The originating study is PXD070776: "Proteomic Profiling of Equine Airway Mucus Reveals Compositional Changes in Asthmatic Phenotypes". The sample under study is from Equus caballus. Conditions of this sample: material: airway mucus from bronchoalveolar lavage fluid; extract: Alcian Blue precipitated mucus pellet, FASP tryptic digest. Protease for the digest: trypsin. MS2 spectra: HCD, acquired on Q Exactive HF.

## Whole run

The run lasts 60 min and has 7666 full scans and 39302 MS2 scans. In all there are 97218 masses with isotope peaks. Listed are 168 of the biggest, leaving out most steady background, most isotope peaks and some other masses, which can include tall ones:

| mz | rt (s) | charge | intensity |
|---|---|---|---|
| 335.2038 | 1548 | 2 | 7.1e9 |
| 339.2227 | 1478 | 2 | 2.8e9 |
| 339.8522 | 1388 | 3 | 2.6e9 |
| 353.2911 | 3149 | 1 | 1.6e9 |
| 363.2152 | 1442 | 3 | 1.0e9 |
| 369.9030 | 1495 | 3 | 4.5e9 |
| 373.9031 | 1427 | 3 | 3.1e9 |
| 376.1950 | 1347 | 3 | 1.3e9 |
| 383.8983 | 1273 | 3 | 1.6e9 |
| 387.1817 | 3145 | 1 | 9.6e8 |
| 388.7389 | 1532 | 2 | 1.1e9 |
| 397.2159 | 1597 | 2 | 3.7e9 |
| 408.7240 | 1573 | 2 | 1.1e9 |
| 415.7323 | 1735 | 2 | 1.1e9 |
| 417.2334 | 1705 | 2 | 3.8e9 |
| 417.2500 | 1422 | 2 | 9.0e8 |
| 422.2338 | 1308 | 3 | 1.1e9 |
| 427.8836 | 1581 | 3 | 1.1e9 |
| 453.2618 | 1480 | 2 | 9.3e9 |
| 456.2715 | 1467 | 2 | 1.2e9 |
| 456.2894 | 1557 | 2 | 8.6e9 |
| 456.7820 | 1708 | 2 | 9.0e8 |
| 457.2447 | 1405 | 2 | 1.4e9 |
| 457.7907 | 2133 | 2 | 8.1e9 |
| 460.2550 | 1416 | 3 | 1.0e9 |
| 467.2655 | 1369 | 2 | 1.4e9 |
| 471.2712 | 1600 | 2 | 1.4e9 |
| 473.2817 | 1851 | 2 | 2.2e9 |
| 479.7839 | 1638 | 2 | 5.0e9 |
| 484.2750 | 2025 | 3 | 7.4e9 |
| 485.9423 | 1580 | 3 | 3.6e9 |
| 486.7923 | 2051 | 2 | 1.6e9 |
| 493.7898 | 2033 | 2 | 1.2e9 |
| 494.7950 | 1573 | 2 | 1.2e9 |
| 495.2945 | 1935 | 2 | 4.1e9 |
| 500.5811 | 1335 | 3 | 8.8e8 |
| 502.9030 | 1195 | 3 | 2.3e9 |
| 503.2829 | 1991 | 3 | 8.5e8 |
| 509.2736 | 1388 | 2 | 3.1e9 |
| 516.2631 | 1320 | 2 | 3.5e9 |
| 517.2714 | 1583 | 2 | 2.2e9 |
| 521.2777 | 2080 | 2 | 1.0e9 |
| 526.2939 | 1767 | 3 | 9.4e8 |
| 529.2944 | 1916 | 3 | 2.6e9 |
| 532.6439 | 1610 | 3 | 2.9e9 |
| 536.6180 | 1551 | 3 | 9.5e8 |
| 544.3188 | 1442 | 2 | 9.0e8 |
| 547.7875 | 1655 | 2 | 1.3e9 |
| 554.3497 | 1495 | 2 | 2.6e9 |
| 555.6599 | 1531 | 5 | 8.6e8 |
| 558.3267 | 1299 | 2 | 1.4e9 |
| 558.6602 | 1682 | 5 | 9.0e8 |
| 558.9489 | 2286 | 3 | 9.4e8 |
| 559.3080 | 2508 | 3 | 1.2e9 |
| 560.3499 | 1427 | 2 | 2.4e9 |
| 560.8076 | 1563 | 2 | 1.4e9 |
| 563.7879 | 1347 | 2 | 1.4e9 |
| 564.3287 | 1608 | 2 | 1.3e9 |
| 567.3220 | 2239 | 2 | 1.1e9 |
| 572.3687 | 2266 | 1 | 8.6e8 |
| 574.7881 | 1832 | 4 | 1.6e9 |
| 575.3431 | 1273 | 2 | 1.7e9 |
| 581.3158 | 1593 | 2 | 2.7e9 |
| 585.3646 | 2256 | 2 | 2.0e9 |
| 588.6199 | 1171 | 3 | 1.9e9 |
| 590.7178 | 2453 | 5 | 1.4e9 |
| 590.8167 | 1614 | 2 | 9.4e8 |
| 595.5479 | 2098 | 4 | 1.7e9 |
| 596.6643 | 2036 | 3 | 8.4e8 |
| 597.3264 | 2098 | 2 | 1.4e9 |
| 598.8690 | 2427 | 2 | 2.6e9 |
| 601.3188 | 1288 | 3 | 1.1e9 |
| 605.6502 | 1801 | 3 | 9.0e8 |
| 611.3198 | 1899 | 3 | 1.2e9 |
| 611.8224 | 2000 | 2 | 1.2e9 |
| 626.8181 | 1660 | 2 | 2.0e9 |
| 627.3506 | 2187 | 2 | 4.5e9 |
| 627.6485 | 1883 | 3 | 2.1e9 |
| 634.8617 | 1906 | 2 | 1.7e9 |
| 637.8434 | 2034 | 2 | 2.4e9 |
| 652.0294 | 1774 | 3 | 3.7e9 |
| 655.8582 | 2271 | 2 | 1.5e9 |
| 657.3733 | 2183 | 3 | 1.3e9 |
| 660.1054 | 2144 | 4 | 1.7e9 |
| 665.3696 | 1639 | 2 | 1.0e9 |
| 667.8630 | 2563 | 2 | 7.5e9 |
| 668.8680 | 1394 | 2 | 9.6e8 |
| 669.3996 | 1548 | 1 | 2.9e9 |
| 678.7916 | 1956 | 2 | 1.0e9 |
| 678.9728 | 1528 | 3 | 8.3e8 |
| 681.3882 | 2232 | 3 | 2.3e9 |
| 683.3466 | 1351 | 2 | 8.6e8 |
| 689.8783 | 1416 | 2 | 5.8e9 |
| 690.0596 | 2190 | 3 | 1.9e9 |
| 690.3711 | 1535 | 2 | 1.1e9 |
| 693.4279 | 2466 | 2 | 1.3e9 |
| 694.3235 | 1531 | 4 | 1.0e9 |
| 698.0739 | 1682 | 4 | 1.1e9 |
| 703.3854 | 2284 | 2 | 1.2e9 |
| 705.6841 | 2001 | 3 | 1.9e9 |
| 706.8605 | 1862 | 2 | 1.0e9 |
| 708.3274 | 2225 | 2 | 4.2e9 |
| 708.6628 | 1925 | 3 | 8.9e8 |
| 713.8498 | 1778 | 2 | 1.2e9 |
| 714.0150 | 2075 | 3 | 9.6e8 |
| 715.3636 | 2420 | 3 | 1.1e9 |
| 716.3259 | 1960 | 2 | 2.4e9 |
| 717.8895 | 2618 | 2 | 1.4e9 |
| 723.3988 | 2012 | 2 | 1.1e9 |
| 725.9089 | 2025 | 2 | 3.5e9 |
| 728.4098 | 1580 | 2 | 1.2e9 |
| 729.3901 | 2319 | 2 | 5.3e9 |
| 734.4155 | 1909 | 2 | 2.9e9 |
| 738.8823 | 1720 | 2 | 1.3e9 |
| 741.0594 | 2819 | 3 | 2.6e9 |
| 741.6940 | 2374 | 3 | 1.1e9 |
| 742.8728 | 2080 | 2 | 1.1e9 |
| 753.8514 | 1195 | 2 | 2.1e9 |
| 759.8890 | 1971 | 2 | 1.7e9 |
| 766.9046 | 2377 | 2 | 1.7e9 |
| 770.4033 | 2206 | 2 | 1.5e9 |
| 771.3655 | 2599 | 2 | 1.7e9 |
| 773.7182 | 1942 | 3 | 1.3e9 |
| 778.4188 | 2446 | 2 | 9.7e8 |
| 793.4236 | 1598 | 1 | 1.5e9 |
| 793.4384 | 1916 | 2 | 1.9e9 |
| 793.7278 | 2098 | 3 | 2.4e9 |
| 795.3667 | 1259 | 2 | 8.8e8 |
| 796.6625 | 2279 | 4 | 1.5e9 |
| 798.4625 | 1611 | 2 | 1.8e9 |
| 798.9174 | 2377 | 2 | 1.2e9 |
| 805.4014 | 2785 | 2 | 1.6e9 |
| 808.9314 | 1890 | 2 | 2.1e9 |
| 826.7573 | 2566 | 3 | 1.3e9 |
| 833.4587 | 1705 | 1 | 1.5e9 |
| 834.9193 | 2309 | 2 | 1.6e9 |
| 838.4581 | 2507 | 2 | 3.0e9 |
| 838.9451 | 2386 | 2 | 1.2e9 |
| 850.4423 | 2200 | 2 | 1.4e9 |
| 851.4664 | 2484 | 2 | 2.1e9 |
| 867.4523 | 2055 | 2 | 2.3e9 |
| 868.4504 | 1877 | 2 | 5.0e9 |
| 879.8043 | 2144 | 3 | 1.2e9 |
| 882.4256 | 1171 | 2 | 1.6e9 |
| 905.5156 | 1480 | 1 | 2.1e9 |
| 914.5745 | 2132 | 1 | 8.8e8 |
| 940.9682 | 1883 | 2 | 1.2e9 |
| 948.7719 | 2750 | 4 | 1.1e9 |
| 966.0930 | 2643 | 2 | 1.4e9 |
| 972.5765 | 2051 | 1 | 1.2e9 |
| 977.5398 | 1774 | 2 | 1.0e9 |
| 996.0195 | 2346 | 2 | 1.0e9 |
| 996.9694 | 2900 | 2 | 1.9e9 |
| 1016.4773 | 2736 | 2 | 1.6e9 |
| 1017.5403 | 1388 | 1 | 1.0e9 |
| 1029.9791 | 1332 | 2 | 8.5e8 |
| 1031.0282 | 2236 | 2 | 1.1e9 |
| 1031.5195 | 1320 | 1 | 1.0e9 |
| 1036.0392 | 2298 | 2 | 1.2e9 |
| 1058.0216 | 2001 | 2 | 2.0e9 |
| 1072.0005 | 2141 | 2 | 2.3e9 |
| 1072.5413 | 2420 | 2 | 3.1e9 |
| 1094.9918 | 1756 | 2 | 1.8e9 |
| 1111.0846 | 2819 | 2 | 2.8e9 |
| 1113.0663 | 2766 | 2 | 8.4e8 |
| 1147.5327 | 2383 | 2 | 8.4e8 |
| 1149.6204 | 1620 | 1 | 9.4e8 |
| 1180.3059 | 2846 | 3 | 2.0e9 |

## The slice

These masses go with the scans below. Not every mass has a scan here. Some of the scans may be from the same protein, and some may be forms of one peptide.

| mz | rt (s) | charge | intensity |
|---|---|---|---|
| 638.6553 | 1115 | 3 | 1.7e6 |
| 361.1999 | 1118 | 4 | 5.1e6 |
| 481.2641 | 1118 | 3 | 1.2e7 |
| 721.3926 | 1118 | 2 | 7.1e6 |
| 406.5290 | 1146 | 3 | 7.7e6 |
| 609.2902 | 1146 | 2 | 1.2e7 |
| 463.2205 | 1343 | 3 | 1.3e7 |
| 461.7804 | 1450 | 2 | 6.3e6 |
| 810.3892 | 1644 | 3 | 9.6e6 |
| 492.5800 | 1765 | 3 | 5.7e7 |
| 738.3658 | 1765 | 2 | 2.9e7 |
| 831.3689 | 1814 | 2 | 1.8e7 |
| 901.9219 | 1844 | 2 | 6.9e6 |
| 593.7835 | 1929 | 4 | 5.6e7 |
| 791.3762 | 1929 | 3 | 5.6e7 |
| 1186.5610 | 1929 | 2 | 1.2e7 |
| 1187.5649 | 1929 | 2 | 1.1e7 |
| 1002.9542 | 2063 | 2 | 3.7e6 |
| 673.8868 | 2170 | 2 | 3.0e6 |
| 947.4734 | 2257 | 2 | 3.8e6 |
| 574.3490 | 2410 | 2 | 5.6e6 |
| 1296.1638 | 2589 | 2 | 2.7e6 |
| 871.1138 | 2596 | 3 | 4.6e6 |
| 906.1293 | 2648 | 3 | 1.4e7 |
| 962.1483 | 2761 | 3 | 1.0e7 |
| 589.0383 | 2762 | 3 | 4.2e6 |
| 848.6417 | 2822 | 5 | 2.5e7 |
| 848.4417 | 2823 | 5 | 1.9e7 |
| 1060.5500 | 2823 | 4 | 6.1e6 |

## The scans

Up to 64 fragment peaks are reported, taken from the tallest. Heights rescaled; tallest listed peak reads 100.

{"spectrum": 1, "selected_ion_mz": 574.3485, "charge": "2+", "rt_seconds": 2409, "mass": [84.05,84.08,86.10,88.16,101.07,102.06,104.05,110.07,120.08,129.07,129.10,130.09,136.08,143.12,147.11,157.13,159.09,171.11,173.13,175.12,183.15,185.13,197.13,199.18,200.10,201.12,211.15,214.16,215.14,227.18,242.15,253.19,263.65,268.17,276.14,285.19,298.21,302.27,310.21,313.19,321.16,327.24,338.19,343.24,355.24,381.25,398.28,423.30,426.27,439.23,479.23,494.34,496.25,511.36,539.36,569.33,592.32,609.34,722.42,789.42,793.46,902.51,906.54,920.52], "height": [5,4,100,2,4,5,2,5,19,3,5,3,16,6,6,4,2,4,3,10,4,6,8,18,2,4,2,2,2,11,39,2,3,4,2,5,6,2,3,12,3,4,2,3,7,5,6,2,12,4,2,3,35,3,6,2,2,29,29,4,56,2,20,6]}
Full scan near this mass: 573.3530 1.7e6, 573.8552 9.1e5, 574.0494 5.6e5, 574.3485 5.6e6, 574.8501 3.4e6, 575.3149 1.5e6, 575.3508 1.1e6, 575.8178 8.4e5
Ions assigned:
175.12 → y1
338.19 → y2
439.23 → y3
496.25 → y4
609.34 → y5
722.42 → y6
793.46 → y7
906.54 → y8
129.07 → b2
242.15 → b3
355.24 → b4
426.27 → b5
539.36 → b6
321.16 → y2-NH3
479.23 → y4-NH3
592.32 → y5-NH3
101.07 → a2
214.16 → a3
327.24 → a4
398.28 → a5
511.36 → a6
143.12 → LG-CO internal
157.13 → AL-CO internal
171.11 → LG internal
185.13 → AL internal
199.18 → LL-CO internal
227.18 → LL internal
298.21 → ALL internal
86.10 → imm. L/I
136.08 → imm. Y
Candidate peptides:
1. GALLALLGTYR 99%
From: UMP-CMP kinase 2, mitochondrial (CMPK2, F6PQ62)

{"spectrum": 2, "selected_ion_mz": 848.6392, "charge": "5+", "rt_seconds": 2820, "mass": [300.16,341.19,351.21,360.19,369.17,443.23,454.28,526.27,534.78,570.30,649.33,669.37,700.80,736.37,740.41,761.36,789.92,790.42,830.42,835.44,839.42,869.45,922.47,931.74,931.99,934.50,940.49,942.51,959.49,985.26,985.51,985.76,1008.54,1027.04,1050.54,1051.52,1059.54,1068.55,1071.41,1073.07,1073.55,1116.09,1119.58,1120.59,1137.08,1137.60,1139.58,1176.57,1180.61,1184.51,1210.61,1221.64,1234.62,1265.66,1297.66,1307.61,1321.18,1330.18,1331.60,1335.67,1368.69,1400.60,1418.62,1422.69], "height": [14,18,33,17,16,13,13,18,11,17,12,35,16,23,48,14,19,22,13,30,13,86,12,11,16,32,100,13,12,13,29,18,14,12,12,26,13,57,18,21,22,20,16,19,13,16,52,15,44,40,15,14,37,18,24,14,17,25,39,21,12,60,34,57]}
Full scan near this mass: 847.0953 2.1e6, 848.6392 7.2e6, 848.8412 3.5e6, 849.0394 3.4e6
Ions assigned:
341.19 → y3
454.28 → y4
669.37 → y6
740.41 → y7
869.45 → y8
940.49 → y9
1068.55 → y10
534.78 → y10²⁺
1139.58 → y11
570.30 → y11²⁺
1210.61 → y12
1297.66 → y13
649.33 → y13²⁺
1368.69 → y14
789.92 → y16²⁺
300.16 → b3
1265.66 → b23²⁺
1330.18 → b24²⁺
922.47 → y9-H2O
1050.54 → y10-H2O
1051.52 → y10-NH3
526.27 → y10-NH3²⁺
1027.04 → y20-H2O²⁺
1176.57 → b11-H2O
1307.61 → b12-H2O
1321.18 → b24-H2O²⁺
790.42 → y16²⁺ 13C
Candidate peptides:
1. EGISQEALHTQMLTAVQEISHLIEPLASAAQAEASQLGHK isolated at M+2 85%
From: Talin 1 (TLN1, A0A9L0T6A2)

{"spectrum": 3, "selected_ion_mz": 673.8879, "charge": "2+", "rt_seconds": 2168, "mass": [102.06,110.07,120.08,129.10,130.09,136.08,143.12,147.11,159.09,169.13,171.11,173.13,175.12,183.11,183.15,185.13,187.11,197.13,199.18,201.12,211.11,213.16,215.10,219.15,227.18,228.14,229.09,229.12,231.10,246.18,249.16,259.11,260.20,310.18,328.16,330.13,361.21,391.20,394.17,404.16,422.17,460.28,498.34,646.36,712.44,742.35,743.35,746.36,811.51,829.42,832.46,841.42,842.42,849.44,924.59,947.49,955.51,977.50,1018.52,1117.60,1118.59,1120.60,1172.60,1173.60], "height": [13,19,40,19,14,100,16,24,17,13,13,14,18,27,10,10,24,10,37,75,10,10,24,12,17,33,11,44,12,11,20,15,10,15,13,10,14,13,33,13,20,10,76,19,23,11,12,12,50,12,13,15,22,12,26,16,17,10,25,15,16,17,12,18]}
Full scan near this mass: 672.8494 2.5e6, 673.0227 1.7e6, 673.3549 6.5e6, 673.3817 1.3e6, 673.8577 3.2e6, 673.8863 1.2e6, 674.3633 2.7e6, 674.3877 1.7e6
Ions assigned:
175.12 → y1
498.34 → y4
712.44 → y6
811.51 → y7
924.59 → y8
259.11 → b4
422.17 → b5
404.16 → b5-H2O
394.17 → a5
391.20 → GGYI internal
136.08 → imm. Y
Candidate peptides:
1. SGGGYIVVDPILR isolated at M+1 75%

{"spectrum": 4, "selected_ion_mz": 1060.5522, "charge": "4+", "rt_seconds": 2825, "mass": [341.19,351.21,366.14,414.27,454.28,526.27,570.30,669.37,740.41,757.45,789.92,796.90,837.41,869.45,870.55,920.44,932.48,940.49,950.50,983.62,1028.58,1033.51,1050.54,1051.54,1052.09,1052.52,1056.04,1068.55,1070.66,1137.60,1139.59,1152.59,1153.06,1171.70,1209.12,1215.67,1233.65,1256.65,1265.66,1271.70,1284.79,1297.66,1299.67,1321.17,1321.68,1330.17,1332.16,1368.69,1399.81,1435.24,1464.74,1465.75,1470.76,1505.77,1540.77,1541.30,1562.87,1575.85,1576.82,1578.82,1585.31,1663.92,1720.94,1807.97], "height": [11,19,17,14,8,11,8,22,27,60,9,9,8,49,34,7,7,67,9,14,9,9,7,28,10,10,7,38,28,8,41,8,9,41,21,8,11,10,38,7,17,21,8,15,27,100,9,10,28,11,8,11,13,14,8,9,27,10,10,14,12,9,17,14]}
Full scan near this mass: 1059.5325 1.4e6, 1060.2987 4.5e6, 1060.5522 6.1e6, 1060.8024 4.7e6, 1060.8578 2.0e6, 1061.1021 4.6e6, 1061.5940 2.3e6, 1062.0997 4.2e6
Ions assigned:
341.19 → y3
454.28 → y4
669.37 → y6
740.41 → y7
869.45 → y8
940.49 → y9
1068.55 → y10
1139.59 → y11
570.30 → y11²⁺
1297.66 → y13
1368.69 → y14
1578.82 → y16
789.92 → y16²⁺
1152.59 → b21²⁺
1209.12 → b22²⁺
1265.66 → b23²⁺
1330.17 → b24²⁺
1435.24 → b26²⁺
1470.76 → b27²⁺
1585.31 → b30²⁺
1299.67 → b37³⁺
1050.54 → y10-H2O
1051.54 → y10-NH3
526.27 → y10-NH3²⁺
1464.74 → y15-NH3
796.90 → b15-H2O²⁺
1256.65 → b23-H2O²⁺
1321.17 → b24-H2O²⁺
1321.68 → b24-NH3²⁺
1505.77 → b28-NH3²⁺
1540.77 → b29-H2O²⁺
1541.30 → b29-NH3²⁺
1576.82 → b30-NH3²⁺
1465.75 → y15-NH3 13C
Candidate peptides:
1. EGISQEALHTQMLTAVQEISHLIEPLASAAQAEASQLGHK isolated at M+2 90%
From: Talin 1 (TLN1, A0A9L0T6A2)

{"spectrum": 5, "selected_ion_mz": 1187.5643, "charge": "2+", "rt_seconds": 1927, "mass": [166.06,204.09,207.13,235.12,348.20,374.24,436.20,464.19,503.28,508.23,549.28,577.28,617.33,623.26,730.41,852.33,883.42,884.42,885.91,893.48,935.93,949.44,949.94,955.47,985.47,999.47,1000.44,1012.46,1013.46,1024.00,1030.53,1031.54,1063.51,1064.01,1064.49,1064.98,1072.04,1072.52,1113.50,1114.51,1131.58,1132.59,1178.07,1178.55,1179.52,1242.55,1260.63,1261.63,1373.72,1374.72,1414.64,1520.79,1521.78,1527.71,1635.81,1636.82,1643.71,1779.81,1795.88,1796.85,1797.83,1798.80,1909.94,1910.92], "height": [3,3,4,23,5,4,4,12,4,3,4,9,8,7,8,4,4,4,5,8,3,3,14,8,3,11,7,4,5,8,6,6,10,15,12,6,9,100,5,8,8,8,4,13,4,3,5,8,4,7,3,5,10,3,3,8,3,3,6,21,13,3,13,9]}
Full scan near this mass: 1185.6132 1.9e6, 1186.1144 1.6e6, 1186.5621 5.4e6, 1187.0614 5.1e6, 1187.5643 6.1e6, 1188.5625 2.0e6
Ions assigned:
374.24 → y3
503.28 → y4
617.33 → y5
730.41 → y6
893.48 → y7
1030.53 → y8
1131.58 → y9
1260.63 → y10
1373.72 → y11
1520.79 → y12
1635.81 → y13
464.19 → b4
577.28 → b5
852.33 → b7
1113.50 → b18²⁺
1063.51 → y17-NH3²⁺
436.20 → a4
549.28 → a5
348.20 → PHL internal
508.23 → PHLC(+57.02) internal
623.26 → PHLC(+57.02)D internal
1031.54 → y8 13C
1064.01 → y17-NH3²⁺ 13C
1132.59 → y9 13C
1261.63 → y10 13C
1374.72 → y11 13C
1521.78 → y12 13C
1636.82 → y13 13C
Candidate peptides:
1. NDPHLC(+57.02)DFLETHYLNEQVK isolated at M+2 99%
From: Ferritin heavy chain (FTH1, Q8MIP0)

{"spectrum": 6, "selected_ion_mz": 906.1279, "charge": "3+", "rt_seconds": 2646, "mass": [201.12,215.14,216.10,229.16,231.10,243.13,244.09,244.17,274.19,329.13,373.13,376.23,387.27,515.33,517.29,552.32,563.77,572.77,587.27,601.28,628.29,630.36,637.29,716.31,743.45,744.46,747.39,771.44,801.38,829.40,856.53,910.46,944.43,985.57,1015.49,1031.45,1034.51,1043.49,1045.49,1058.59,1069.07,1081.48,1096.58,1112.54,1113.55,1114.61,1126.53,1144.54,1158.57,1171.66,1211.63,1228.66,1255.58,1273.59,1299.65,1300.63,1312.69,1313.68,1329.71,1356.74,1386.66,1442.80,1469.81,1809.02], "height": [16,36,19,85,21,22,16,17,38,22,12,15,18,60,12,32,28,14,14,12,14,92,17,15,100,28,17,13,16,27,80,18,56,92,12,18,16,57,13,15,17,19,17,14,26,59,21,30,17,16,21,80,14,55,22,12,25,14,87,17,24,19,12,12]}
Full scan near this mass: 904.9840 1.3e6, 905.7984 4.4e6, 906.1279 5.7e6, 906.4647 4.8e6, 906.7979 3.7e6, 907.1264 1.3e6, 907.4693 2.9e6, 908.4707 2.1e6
Ions assigned:
274.19 → y2
387.27 → y3
515.33 → y4
630.36 → y5
743.45 → y6
856.53 → y7
985.57 → y8
1114.61 → y9
1228.66 → y10
1329.71 → y11
1442.80 → y12
243.13 → b2
601.28 → b5
716.31 → b6
829.40 → b7
944.43 → b8
1043.49 → b9
1144.54 → b10
572.77 → b10²⁺
1273.59 → b11
1386.66 → b12
1211.63 → y10-NH3
1312.69 → y11-NH3
1126.53 → b10-H2O
563.77 → b10-H2O²⁺
1255.58 → b11-H2O
628.29 → b11-H2O²⁺
1034.51 → b18-H2O²⁺
215.14 → a2
201.12 → VT internal
216.10 → TN internal
231.10 → TE internal
244.09 → NE internal
Candidate peptides:
1. LEDKDDLDVTELTNEELLDQLVR isolated at M+1 99%
From: Thymopoietin (TMPO, F7CPD9)

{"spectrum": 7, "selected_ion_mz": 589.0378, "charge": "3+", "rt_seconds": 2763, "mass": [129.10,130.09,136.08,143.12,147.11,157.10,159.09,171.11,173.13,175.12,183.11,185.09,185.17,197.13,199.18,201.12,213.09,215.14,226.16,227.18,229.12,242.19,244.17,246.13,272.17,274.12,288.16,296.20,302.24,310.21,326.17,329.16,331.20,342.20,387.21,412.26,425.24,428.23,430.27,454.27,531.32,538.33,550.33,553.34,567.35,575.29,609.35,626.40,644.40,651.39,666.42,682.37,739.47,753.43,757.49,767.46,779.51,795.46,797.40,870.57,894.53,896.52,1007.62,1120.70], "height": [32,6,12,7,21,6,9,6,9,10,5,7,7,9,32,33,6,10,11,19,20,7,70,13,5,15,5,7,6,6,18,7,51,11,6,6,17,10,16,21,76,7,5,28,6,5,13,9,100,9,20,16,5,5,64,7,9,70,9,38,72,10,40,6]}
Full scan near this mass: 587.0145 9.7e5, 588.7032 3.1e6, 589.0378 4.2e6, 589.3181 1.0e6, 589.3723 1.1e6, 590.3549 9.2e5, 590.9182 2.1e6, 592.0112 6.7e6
Ions assigned:
147.11 → y1
244.17 → y2
331.20 → y3
430.27 → y4
531.32 → y5
644.40 → y6
757.49 → y7
870.57 → y8
229.12 → b2
342.20 → b3
567.35 → b5
682.37 → b6
795.46 → b7
894.53 → b8
1007.62 → b9
1120.70 → b10
129.10 → y1-H2O
130.09 → y1-NH3
226.16 → y2-H2O
157.10 → y3-H2O²⁺
412.26 → y4-H2O
550.33 → b5-NH3
201.12 → a2
185.09 → SP internal
197.13 → LT-H2O internal
199.18 → LL-CO internal
213.09 → PD internal
215.14 → LT internal
227.18 → LL internal
242.19 → LK internal
288.16 → TVS internal
326.17 → PDL internal
425.24 → PDLV internal
454.27 → LKPD internal
Candidate peptides:
1. DLLKPDLVLLLTVSPK isolated at M+1 99%
From: UMP-CMP kinase 2, mitochondrial (CMPK2, F6PQ62)

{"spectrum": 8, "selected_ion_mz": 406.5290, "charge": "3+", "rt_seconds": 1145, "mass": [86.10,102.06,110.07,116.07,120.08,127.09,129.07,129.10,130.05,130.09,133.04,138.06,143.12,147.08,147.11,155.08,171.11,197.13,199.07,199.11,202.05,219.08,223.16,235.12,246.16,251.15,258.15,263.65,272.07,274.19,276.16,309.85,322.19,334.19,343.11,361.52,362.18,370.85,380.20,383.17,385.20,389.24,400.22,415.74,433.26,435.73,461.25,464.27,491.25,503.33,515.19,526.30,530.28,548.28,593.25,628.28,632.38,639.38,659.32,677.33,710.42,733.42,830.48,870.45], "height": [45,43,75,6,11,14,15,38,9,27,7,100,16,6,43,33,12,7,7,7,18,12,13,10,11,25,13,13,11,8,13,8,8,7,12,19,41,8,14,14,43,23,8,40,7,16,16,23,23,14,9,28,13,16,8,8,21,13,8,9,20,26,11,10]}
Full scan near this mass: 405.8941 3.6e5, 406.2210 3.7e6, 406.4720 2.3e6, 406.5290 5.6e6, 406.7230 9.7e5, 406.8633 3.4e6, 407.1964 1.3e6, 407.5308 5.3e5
Ions assigned:
147.11 → y1
276.16 → y2
389.24 → y3
526.30 → y4
263.65 → y4²⁺
639.38 → y5
710.42 → y6
870.45 → y7
435.73 → y7²⁺
219.08 → b2
129.10 → y1-H2O
130.09 → y1-NH3
258.15 → y2-H2O
491.25 → y8-H2O²⁺
155.08 → b2-CH4SO
515.19 → b5-CH4SO
628.28 → b6-CH4SO
385.20 → precursor-CH4SO³⁺
322.19 → ALH internal
86.10 → imm. L/I
102.06 → imm. E
110.07 → imm. H
133.04 → imm. C(cam)
Candidate peptides:
1. AM(+15.99)EC(+57.02)ALHLEK 99%
From: Ferritin heavy chain (FTH1, Q8MIP0)
Further peaks fit a co-eluting peptide: EIHVSEPPTETVRK [z=4] - b3 380.20, y4 503.33, y5 632.38, y6 733.42, y7 830.48

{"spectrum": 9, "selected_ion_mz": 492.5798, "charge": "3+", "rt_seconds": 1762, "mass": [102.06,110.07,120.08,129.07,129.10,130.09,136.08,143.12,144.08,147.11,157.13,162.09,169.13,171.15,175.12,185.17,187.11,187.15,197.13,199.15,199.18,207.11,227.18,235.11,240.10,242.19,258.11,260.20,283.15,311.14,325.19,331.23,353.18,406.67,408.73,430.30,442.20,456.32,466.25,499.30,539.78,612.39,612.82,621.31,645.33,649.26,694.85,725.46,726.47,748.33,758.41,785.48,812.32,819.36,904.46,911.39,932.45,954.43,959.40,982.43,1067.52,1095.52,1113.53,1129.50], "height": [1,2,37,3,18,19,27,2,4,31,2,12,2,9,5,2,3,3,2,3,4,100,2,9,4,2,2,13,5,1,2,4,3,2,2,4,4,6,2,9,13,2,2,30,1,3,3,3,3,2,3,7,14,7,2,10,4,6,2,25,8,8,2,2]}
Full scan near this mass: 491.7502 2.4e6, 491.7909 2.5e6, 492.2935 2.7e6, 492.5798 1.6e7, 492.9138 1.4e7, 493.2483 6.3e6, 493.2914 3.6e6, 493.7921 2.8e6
Ions assigned:
147.11 → y1
260.20 → y2
331.23 → y3
430.30 → y4
408.73 → y7²⁺
466.25 → y8²⁺
539.78 → y9²⁺
621.31 → y10²⁺
694.85 → y11²⁺
235.11 → b2
129.10 → y1-H2O
130.09 → y1-NH3
242.19 → y2-H2O
207.11 → a2
283.15 → FY-CO internal
311.14 → FY internal
120.08 → imm. F
136.08 → imm. Y
Candidate peptides:
1. SFYFDRDDVALK 99%
From: Ferritin heavy chain (FTH1, Q8MIP0)

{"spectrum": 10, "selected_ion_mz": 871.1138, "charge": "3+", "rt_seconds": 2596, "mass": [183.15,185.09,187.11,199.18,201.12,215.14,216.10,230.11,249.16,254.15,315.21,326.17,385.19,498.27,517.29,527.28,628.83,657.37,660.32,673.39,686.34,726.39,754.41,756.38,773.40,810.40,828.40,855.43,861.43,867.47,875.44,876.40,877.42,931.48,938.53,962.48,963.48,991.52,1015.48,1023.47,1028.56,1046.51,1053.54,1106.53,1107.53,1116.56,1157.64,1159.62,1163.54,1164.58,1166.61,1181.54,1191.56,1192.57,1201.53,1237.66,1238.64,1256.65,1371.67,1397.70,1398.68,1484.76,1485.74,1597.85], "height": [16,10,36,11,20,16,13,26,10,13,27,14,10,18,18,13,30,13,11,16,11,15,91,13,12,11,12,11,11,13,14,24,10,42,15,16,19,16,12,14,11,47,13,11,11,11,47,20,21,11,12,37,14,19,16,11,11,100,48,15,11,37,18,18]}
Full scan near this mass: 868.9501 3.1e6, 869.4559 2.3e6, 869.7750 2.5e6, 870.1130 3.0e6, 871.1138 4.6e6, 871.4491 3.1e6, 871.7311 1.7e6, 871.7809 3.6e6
Ions assigned:
773.40 → y6
931.48 → y8
1046.51 → y9
1256.65 → y11
628.83 → y11²⁺
1371.67 → y12
686.34 → y12²⁺
1484.76 → y13
1597.85 → y14
991.52 → y17²⁺
187.11 → b2
756.38 → y6-NH3
1238.64 → y11-H2O
810.40 → b8-H2O
326.17 → IDP internal
385.19 → PTW internal
498.27 → PTWI internal
726.39 → PTWIID internal
Candidate peptides:
1. SVLTDNPTWIIDPIDGTTNFVHR 90%
From: Inositol-1-monophosphatase (IMPA1, F6T4X6)

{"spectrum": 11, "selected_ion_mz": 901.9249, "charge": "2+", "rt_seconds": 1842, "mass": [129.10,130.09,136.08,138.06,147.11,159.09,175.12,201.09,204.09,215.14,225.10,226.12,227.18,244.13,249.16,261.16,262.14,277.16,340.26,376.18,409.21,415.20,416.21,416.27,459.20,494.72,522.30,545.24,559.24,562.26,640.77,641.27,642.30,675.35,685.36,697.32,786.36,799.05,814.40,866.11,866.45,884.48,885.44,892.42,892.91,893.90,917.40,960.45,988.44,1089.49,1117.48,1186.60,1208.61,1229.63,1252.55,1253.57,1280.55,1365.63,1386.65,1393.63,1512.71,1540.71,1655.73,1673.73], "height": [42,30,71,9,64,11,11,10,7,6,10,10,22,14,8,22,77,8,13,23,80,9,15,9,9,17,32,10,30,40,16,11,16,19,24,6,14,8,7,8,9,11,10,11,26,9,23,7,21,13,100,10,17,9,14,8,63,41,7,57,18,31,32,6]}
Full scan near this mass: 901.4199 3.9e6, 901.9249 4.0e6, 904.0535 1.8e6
Ions assigned:
147.11 → y1
262.14 → y2
409.21 → y3
522.30 → y4
685.36 → y5
814.40 → y6
885.44 → y7
416.21 → b4
642.30 → b6
786.36 → b8
917.40 → b9
459.20 → b9²⁺
988.44 → b10
494.72 → b10²⁺
1117.48 → b11
559.24 → b11²⁺
1280.55 → b12
640.77 → b12²⁺
1393.63 → b13
697.32 → b13²⁺
1540.71 → b14
1655.73 → b15
129.10 → y1-H2O
130.09 → y1-NH3
244.13 → y2-H2O
960.45 → a10
1089.49 → a11
1252.55 → a12
1365.63 → a13
1512.71 → a14
892.42 → precursor-H2O²⁺
892.91 → precursor-NH3²⁺
201.09 → AE internal
226.12 → GAP internal
249.16 → YL-CO internal
277.16 → YL internal
136.08 → imm. Y
Candidate peptides:
1. RMGAPESGMAEYLFDK isolated at M+1 99%
From: Ferritin heavy chain (FTH1, Q8MIP0)

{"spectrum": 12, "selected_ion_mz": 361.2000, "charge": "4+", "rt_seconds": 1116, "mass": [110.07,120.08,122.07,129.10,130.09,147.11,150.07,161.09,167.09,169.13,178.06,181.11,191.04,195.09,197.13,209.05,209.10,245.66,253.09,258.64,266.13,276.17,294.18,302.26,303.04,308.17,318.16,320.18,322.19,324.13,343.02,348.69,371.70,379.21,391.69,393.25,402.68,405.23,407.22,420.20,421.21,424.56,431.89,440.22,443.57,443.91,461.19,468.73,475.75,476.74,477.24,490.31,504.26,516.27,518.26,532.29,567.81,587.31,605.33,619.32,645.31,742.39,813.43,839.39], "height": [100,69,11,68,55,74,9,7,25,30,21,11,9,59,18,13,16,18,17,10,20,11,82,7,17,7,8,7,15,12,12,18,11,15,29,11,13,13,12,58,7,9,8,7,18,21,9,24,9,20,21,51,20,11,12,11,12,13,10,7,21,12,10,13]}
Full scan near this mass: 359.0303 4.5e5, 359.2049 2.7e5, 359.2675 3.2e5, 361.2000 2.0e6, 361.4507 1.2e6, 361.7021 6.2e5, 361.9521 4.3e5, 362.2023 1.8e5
Ions assigned:
147.11 → y1
294.18 → y2
393.25 → y3
197.13 → y3²⁺
490.31 → y4
245.66 → y4²⁺
605.33 → y5
742.39 → y6
371.70 → y6²⁺
813.43 → y7
407.22 → y7²⁺
475.75 → y8²⁺
532.29 → y9²⁺
567.81 → y10²⁺
424.56 → y11³⁺
443.57 → y12³⁺
308.17 → b3
379.21 → b4
476.74 → b9²⁺
318.16 → b9³⁺
129.10 → y1-H2O
130.09 → y1-NH3
276.17 → y2-H2O
167.09 → GH-CO internal
181.11 → HA-CO internal
195.09 → GH internal
209.10 → HA internal
253.09 → HD internal
266.13 → GHA internal
322.19 → HAL internal
324.13 → AHD internal
461.19 → HAHD internal
110.07 → imm. H
120.08 → imm. F
443.91 → y12³⁺ 13C
477.24 → b9²⁺ 13C
Candidate peptides:
1. IGHALHAHDPVFK 99%
From: Nucleoporin NUP188 (NUP188, A0A9L0RLN4)

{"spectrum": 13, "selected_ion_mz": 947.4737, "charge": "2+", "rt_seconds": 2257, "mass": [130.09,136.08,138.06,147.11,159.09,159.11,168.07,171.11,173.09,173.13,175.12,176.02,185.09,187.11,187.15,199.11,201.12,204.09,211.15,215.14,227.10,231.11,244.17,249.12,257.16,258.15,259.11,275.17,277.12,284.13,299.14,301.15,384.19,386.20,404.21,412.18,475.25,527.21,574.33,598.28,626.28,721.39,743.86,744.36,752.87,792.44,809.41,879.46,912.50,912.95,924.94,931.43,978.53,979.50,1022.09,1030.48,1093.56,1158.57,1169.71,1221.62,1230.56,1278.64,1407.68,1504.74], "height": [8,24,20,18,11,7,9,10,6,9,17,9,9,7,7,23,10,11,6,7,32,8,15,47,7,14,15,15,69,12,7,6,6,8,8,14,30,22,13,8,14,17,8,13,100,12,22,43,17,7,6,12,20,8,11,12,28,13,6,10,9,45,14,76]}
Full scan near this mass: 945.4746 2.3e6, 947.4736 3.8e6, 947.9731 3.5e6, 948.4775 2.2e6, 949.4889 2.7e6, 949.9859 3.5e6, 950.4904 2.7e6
Ions assigned:
147.11 → y1
275.17 → y2
404.21 → y3
475.25 → y4
574.33 → y5
721.39 → y6
792.44 → y7
879.46 → y8
978.53 → y9
1093.56 → y10
1221.62 → y11
1278.64 → y12
1407.68 → y13
1504.74 → y14
752.87 → y14²⁺
809.41 → y15²⁺
277.12 → b2
130.09 → y1-NH3
257.16 → y2-H2O
258.15 → y2-NH3
386.20 → y3-H2O
743.86 → y14-H2O²⁺
744.36 → y14-NH3²⁺
259.11 → b2-H2O
598.28 → b5-H2O
249.12 → a2
159.11 → VS-CO internal
171.11 → VA internal
187.11 → VS internal
199.11 → PE-CO internal
211.15 → LP internal
227.10 → PE internal
284.13 → PEG internal
412.18 → PEGQ internal
527.21 → PEGQD internal
626.28 → PEGQDV internal
Candidate peptides:
1. EFLPEGQDVSAFVAEQK 99%
From: Eukaryotic translation initiation factor 4 gamma 1 (EIF4G1, F6QYF7)

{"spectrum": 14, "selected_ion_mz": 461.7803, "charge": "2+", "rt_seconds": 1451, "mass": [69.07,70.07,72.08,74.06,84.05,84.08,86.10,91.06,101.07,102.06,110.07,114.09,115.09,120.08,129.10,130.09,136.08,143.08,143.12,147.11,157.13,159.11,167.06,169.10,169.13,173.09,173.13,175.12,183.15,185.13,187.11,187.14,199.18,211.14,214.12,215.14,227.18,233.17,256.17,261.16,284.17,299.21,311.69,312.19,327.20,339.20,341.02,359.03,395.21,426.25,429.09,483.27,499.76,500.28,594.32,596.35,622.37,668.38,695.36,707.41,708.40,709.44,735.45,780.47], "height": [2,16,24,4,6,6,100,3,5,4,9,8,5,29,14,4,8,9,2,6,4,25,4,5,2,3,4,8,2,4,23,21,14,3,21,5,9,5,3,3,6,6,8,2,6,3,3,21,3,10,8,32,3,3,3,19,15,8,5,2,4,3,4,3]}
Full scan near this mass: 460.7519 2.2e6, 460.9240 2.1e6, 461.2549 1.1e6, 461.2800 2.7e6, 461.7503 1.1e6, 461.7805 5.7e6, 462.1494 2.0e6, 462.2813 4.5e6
Ions assigned:
175.12 → y1
426.25 → y4
483.27 → y5
596.35 → y6
709.44 → y7
780.47 → y8
143.08 → b2
214.12 → b3
327.20 → b4
115.09 → a2
299.21 → a4
256.17 → AAL internal
70.07 → imm. P
86.10 → imm. L/I
Candidate peptides:
1. AAALLGPPGR 99%
From: UMP-CMP kinase 2, mitochondrial (CMPK2, F6PQ62)

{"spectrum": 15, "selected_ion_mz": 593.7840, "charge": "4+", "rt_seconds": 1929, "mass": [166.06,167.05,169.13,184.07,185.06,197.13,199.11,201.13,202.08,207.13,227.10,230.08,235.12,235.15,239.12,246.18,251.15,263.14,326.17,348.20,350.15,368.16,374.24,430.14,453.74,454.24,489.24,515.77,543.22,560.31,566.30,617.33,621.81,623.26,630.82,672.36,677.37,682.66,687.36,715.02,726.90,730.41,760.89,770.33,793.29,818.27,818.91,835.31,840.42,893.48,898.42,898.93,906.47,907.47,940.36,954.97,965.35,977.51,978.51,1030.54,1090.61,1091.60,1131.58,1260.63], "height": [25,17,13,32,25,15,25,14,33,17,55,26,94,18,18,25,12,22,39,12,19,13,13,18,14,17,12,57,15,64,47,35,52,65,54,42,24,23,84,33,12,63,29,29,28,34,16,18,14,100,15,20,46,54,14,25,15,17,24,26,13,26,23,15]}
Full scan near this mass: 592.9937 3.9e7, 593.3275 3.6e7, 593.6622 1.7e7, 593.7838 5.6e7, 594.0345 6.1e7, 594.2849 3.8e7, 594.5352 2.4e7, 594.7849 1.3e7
Ions assigned:
246.18 → y2
374.24 → y3
617.33 → y5
730.41 → y6
893.48 → y7
1030.54 → y8
515.77 → y8²⁺
1131.58 → y9
566.30 → y9²⁺
1260.63 → y10
630.82 → y10²⁺
687.36 → y11²⁺
760.89 → y12²⁺
898.42 → y14²⁺
954.97 → y15²⁺
682.66 → y16³⁺
715.02 → y17³⁺
230.08 → b2
621.81 → y10-H2O²⁺
835.31 → b7-NH3
202.08 → a2
207.13 → PH-CO internal
235.12 → PH internal
239.12 → TH internal
251.15 → HL internal
348.20 → PHL internal
350.15 → DPH internal
368.16 → ETH internal
623.26 → PHLC(+57.02)D internal
770.33 → PHLC(+57.02)DF internal
898.93 → y14²⁺ 13C
Candidate peptides:
1. NDPHLC(+57.02)DFLETHYLNEQVK 99%
From: Ferritin heavy chain (FTH1, Q8MIP0)

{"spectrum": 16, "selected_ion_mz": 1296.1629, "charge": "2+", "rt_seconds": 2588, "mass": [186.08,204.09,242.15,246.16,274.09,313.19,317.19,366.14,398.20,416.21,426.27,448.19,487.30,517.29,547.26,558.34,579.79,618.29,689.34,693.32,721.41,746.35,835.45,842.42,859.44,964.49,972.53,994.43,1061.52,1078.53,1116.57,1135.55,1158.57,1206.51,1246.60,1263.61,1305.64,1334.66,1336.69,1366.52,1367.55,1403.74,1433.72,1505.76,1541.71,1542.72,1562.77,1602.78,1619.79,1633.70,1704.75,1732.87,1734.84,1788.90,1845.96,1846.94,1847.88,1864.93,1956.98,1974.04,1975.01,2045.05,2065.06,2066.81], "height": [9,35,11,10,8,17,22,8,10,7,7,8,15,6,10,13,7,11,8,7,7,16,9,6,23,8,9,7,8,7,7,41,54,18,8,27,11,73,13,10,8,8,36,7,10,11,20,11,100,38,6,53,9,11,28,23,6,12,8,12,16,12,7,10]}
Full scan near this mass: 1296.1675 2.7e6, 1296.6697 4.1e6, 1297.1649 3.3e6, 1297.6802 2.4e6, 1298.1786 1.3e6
Ions assigned:
246.16 → y2
317.19 → y3
487.30 → y5
558.34 → y6
721.41 → y7
835.45 → y8
964.49 → y9
1078.53 → y10
1135.55 → y11
1263.61 → y12
1334.66 → y13
1433.72 → y14
1562.77 → y15
1619.79 → y16
1732.87 → y17
1845.96 → y18
2045.05 → y20
416.21 → b5
547.26 → b6
618.29 → b7
746.35 → b8
859.44 → b9
972.53 → b10
1246.60 → y12-NH3
1602.78 → y16-NH3
1956.98 → y19-NH3
398.20 → b5-H2O
242.15 → QL internal
313.19 → AQL internal
426.27 → AQLL internal
Candidate peptides:
1. AVSSAMAQLLGEVAQGNENYAGIAAR 90%
From: Talin 1 (TLN1, A0A9L0T6A2)

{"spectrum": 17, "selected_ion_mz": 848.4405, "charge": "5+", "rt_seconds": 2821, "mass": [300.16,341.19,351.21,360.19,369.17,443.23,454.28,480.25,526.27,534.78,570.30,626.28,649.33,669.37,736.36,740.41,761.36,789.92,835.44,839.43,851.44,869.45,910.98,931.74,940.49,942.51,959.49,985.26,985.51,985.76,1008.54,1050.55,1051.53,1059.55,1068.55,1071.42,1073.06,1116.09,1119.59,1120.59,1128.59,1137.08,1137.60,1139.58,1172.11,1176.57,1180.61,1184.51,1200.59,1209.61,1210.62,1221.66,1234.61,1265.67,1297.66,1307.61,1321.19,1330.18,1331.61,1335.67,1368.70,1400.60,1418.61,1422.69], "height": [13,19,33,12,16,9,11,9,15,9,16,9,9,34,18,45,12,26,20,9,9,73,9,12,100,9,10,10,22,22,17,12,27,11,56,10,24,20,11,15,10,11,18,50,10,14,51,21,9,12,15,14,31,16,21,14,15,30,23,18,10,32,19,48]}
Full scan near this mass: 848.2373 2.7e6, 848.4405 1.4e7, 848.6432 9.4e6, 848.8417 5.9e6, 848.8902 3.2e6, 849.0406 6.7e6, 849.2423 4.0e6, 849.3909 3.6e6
Ions assigned:
454.28 → y4
669.37 → y6
740.41 → y7
869.45 → y8
940.49 → y9
1068.55 → y10
534.78 → y10²⁺
1139.58 → y11
570.30 → y11²⁺
1210.62 → y12
1297.66 → y13
649.33 → y13²⁺
1368.70 → y14
789.92 → y16²⁺
910.98 → y18²⁺
300.16 → b3
1265.67 → b23²⁺
1330.18 → b24²⁺
851.44 → y8-H2O
1050.55 → y10-H2O
1051.53 → y10-NH3
526.27 → y10-NH3²⁺
626.28 → b6-H2O
1176.57 → b11-H2O
1307.61 → b12-H2O
1200.59 → b22-NH3²⁺
Candidate peptides:
1. EGISQEALHTQMLTAVQEISHLIEPLASAAQAEASQLGHK isolated at M+1 85%
From: Talin 1 (TLN1, A0A9L0T6A2)

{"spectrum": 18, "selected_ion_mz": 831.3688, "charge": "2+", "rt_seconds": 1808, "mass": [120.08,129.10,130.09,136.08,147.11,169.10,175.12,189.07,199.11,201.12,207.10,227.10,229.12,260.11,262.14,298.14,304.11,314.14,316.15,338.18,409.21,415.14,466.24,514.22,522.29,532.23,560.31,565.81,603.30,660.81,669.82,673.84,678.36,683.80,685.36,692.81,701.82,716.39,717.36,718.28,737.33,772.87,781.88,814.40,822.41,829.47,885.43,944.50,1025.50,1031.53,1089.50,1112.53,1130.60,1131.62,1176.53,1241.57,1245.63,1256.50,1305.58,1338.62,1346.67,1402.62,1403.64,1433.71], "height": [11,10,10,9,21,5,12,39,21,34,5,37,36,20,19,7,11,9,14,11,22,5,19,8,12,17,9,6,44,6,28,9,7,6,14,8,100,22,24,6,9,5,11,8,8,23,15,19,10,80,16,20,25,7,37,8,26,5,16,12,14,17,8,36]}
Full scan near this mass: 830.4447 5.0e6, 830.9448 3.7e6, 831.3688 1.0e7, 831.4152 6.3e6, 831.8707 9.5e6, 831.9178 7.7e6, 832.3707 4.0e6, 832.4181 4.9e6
Ions assigned:
147.11 → y1
262.14 → y2
409.21 → y3
522.29 → y4
685.36 → y5
814.40 → y6
885.43 → y7
1089.50 → y9
1176.53 → y10
1305.58 → y11
1402.62 → y12
701.82 → y12²⁺
737.33 → y13²⁺
189.07 → b2
260.11 → b3
129.10 → y1-H2O
130.09 → y1-NH3
1025.50 → y9-CH4SO
1112.53 → y10-CH4SO
1241.57 → y11-CH4SO
1338.62 → y12-CH4SO
669.82 → y12-CH4SO²⁺
692.81 → y12-H2O²⁺
298.14 → APE internal
314.14 → PES internal
120.08 → imm. F
136.08 → imm. Y
Candidate peptides:
1. MGAPESGM(+15.99)AEYLFDK 99%
From: Ferritin heavy chain (FTH1, Q8MIP0)

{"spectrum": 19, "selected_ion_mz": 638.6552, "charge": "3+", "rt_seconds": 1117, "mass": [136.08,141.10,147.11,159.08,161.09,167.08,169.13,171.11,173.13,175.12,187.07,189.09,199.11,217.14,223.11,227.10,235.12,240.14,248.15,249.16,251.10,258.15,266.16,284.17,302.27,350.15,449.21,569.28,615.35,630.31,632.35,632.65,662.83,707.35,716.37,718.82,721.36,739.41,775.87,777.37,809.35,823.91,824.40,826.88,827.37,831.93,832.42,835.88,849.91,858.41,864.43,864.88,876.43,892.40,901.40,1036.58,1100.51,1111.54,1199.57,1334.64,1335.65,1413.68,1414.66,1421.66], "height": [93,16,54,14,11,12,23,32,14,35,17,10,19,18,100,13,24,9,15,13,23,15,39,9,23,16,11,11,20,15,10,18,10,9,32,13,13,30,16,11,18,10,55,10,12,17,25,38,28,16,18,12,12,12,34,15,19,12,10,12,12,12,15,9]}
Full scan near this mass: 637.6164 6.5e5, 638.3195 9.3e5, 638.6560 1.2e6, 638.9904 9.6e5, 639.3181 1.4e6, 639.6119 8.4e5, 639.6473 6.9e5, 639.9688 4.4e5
Ions assigned:
175.12 → y1
632.35 → y5
876.43 → y7
1100.51 → y9
1199.57 → y10
1413.68 → y12
707.35 → y12²⁺
775.87 → y13²⁺
824.40 → y14²⁺
266.16 → b2
858.41 → y7-H2O
248.15 → b2-H2O
1421.66 → b13-H2O
632.65 → precursor-NH3³⁺
350.15 → PHD internal
449.21 → PHDV internal
Candidate peptides:
1. HKPHDVVSHEDGTLWR isolated at M+1 99%
From: Nucleoporin NUP188 (NUP188, A0A9L0RLN4)

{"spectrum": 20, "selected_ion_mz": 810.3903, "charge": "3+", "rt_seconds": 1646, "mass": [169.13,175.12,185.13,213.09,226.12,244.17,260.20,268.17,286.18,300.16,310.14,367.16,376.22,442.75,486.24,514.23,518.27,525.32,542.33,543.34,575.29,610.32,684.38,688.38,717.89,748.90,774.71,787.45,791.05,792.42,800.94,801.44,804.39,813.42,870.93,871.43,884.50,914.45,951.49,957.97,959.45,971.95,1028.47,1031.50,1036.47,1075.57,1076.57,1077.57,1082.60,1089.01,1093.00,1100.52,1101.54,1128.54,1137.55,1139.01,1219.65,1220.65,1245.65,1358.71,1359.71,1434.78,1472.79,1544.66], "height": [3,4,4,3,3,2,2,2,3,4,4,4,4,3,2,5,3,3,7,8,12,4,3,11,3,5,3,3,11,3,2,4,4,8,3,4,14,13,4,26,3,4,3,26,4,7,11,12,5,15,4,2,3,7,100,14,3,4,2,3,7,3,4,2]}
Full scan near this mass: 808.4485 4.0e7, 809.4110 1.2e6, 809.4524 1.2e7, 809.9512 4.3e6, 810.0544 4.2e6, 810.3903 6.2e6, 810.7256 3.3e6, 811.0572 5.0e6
Ions assigned:
175.12 → y1
518.27 → y6
575.29 → y7
688.38 → y8
787.45 → y9
884.50 → y10
442.75 → y10²⁺
1082.60 → y12
684.38 → y14²⁺
748.90 → y15²⁺
813.42 → y16²⁺
870.93 → y17²⁺
914.45 → y18²⁺
957.97 → y19²⁺
1031.50 → y20²⁺
1089.01 → y21²⁺
1137.55 → y22²⁺
791.05 → y23³⁺
367.16 → b4
514.23 → b5
1544.66 → b14
1128.54 → y22-H2O²⁺
486.24 → a5
804.39 → precursor-NH3³⁺
213.09 → PD internal
310.14 → PPD internal
871.43 → y17²⁺ 13C
Candidate peptides:
1. GPPDFSSDEEREPTPVLGSGAAGR isolated at M+1 99%
From: Thymopoietin (TMPO, F7CPD9)

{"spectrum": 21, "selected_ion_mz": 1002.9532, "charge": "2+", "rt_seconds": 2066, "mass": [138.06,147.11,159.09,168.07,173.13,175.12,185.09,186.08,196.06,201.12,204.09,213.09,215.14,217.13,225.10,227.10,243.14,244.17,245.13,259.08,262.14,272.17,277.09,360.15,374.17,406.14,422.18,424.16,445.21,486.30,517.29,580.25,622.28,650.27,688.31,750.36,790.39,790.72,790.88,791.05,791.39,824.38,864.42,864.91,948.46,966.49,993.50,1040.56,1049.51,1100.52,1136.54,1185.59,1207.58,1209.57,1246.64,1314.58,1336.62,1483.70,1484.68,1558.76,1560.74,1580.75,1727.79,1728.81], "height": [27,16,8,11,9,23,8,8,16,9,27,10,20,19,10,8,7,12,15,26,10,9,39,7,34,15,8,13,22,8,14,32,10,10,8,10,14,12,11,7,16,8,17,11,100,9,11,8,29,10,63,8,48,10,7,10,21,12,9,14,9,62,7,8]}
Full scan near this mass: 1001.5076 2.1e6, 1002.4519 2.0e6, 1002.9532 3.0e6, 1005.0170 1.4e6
Ions assigned:
175.12 → y1
422.18 → y3
580.25 → y5
750.36 → y7
948.46 → y9
1049.51 → y10
1136.54 → y11
1207.58 → y12
1336.62 → y13
1483.70 → y14
1580.75 → y15
790.88 → y15²⁺
864.42 → y16²⁺
277.09 → b2
424.16 → b3
213.09 → b2-CH4SO
259.08 → b2-H2O
360.15 → b3-CH4SO
406.14 → b3-H2O
650.27 → b5-H2O
173.13 → IS-CO internal
201.12 → IS internal
217.13 → FP-CO internal
245.13 → FP internal
374.17 → PFE internal
445.21 → PFEA internal
Candidate peptides:
1. EM(+15.99)FPFEASTPTGISASC(+57.02)R isolated at M+1 99%
From: Thymopoietin (TMPO, F7CPD9)

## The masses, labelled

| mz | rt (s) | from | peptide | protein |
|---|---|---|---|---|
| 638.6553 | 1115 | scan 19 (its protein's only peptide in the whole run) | HKPHDVVSHEDGTLWR isolated at M+1 | NUP188 (rests on one peptide) |
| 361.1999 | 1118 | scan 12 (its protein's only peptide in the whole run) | IGHALHAHDPVFK | NUP188 (rests on one peptide) |
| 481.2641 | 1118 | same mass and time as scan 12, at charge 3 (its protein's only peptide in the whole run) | IGHALHAHDPVFK | NUP188 (rests on one peptide) |
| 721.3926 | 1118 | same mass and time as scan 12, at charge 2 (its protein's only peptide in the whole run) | IGHALHAHDPVFK | NUP188 (rests on one peptide) |
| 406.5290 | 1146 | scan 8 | AM(+15.99)EC(+57.02)ALHLEK | FTH1 |
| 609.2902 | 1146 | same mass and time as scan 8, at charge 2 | AM(+15.99)EC(+57.02)ALHLEK | FTH1 |
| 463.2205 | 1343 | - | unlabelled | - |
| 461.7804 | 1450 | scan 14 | AAALLGPPGR | CMPK2 |
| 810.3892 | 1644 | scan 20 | GPPDFSSDEEREPTPVLGSGAAGR isolated at M+1 | TMPO |
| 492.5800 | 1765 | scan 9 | SFYFDRDDVALK | FTH1 |
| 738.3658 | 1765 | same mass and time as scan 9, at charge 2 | SFYFDRDDVALK | FTH1 |
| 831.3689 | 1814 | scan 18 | MGAPESGM(+15.99)AEYLFDK | FTH1 |
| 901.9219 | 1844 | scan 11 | RMGAPESGMAEYLFDK isolated at M+1 | FTH1 |
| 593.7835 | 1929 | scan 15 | NDPHLC(+57.02)DFLETHYLNEQVK | FTH1 |
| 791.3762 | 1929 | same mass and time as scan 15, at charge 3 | NDPHLC(+57.02)DFLETHYLNEQVK | FTH1 |
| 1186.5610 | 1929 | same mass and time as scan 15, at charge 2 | NDPHLC(+57.02)DFLETHYLNEQVK | FTH1 |
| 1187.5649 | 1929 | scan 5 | NDPHLC(+57.02)DFLETHYLNEQVK isolated at M+2 | FTH1 |
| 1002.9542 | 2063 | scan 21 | EM(+15.99)FPFEASTPTGISASC(+57.02)R isolated at M+1 | TMPO |
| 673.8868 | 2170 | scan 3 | SGGGYIVVDPILR isolated at M+1 (uncertain) | - |
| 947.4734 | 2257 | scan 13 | EFLPEGQDVSAFVAEQK | EIF4G1 |
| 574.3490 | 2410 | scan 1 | GALLALLGTYR | CMPK2 |
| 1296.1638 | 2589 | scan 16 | AVSSAMAQLLGEVAQGNENYAGIAAR | TLN1 |
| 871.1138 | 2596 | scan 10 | SVLTDNPTWIIDPIDGTTNFVHR | IMPA1 |
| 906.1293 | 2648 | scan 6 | LEDKDDLDVTELTNEELLDQLVR isolated at M+1 | TMPO |
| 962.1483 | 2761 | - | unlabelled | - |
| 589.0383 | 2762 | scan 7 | DLLKPDLVLLLTVSPK isolated at M+1 | CMPK2 |
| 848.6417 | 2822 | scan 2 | EGISQEALHTQMLTAVQEISHLIEPLASAAQAEASQLGHK isolated at M+2 | TLN1 |
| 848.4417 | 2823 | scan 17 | EGISQEALHTQMLTAVQEISHLIEPLASAAQAEASQLGHK isolated at M+1 | TLN1 |
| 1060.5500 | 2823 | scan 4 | EGISQEALHTQMLTAVQEISHLIEPLASAAQAEASQLGHK isolated at M+2 | TLN1 |

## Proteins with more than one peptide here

- Scans 1, 7 and 14: 3 peptides of UMP-CMP kinase 2, mitochondrial (CMPK2, F6PQ62). These scans cover residues 61-70, 143-153 and 365-380 of its 447 residues.
- Scans 2, 4, 16 and 17: 2 peptides of Talin 1 (TLN1, A0A9L0T6A2). These scans cover residues 1097-1122 and 1691-1730 of its 2644 residues.
- Scans 5, 8, 9, 11, 15 and 18: 5 peptides of Ferritin heavy chain (FTH1, Q8MIP0). These scans cover residues 39-50, 100-109, 126-144 and 158-173 of its 182 residues.
- Scans 6, 20 and 21: 3 peptides of Thymopoietin (TMPO, F7CPD9). These scans cover residues 61-84, 102-124 and 313-330 of its 420 residues.
- Scans 12 and 19: 2 peptides of Nucleoporin NUP188 (NUP188, A0A9L0RLN4). These scans cover residues 184-196 and 827-842 of its 2098 residues.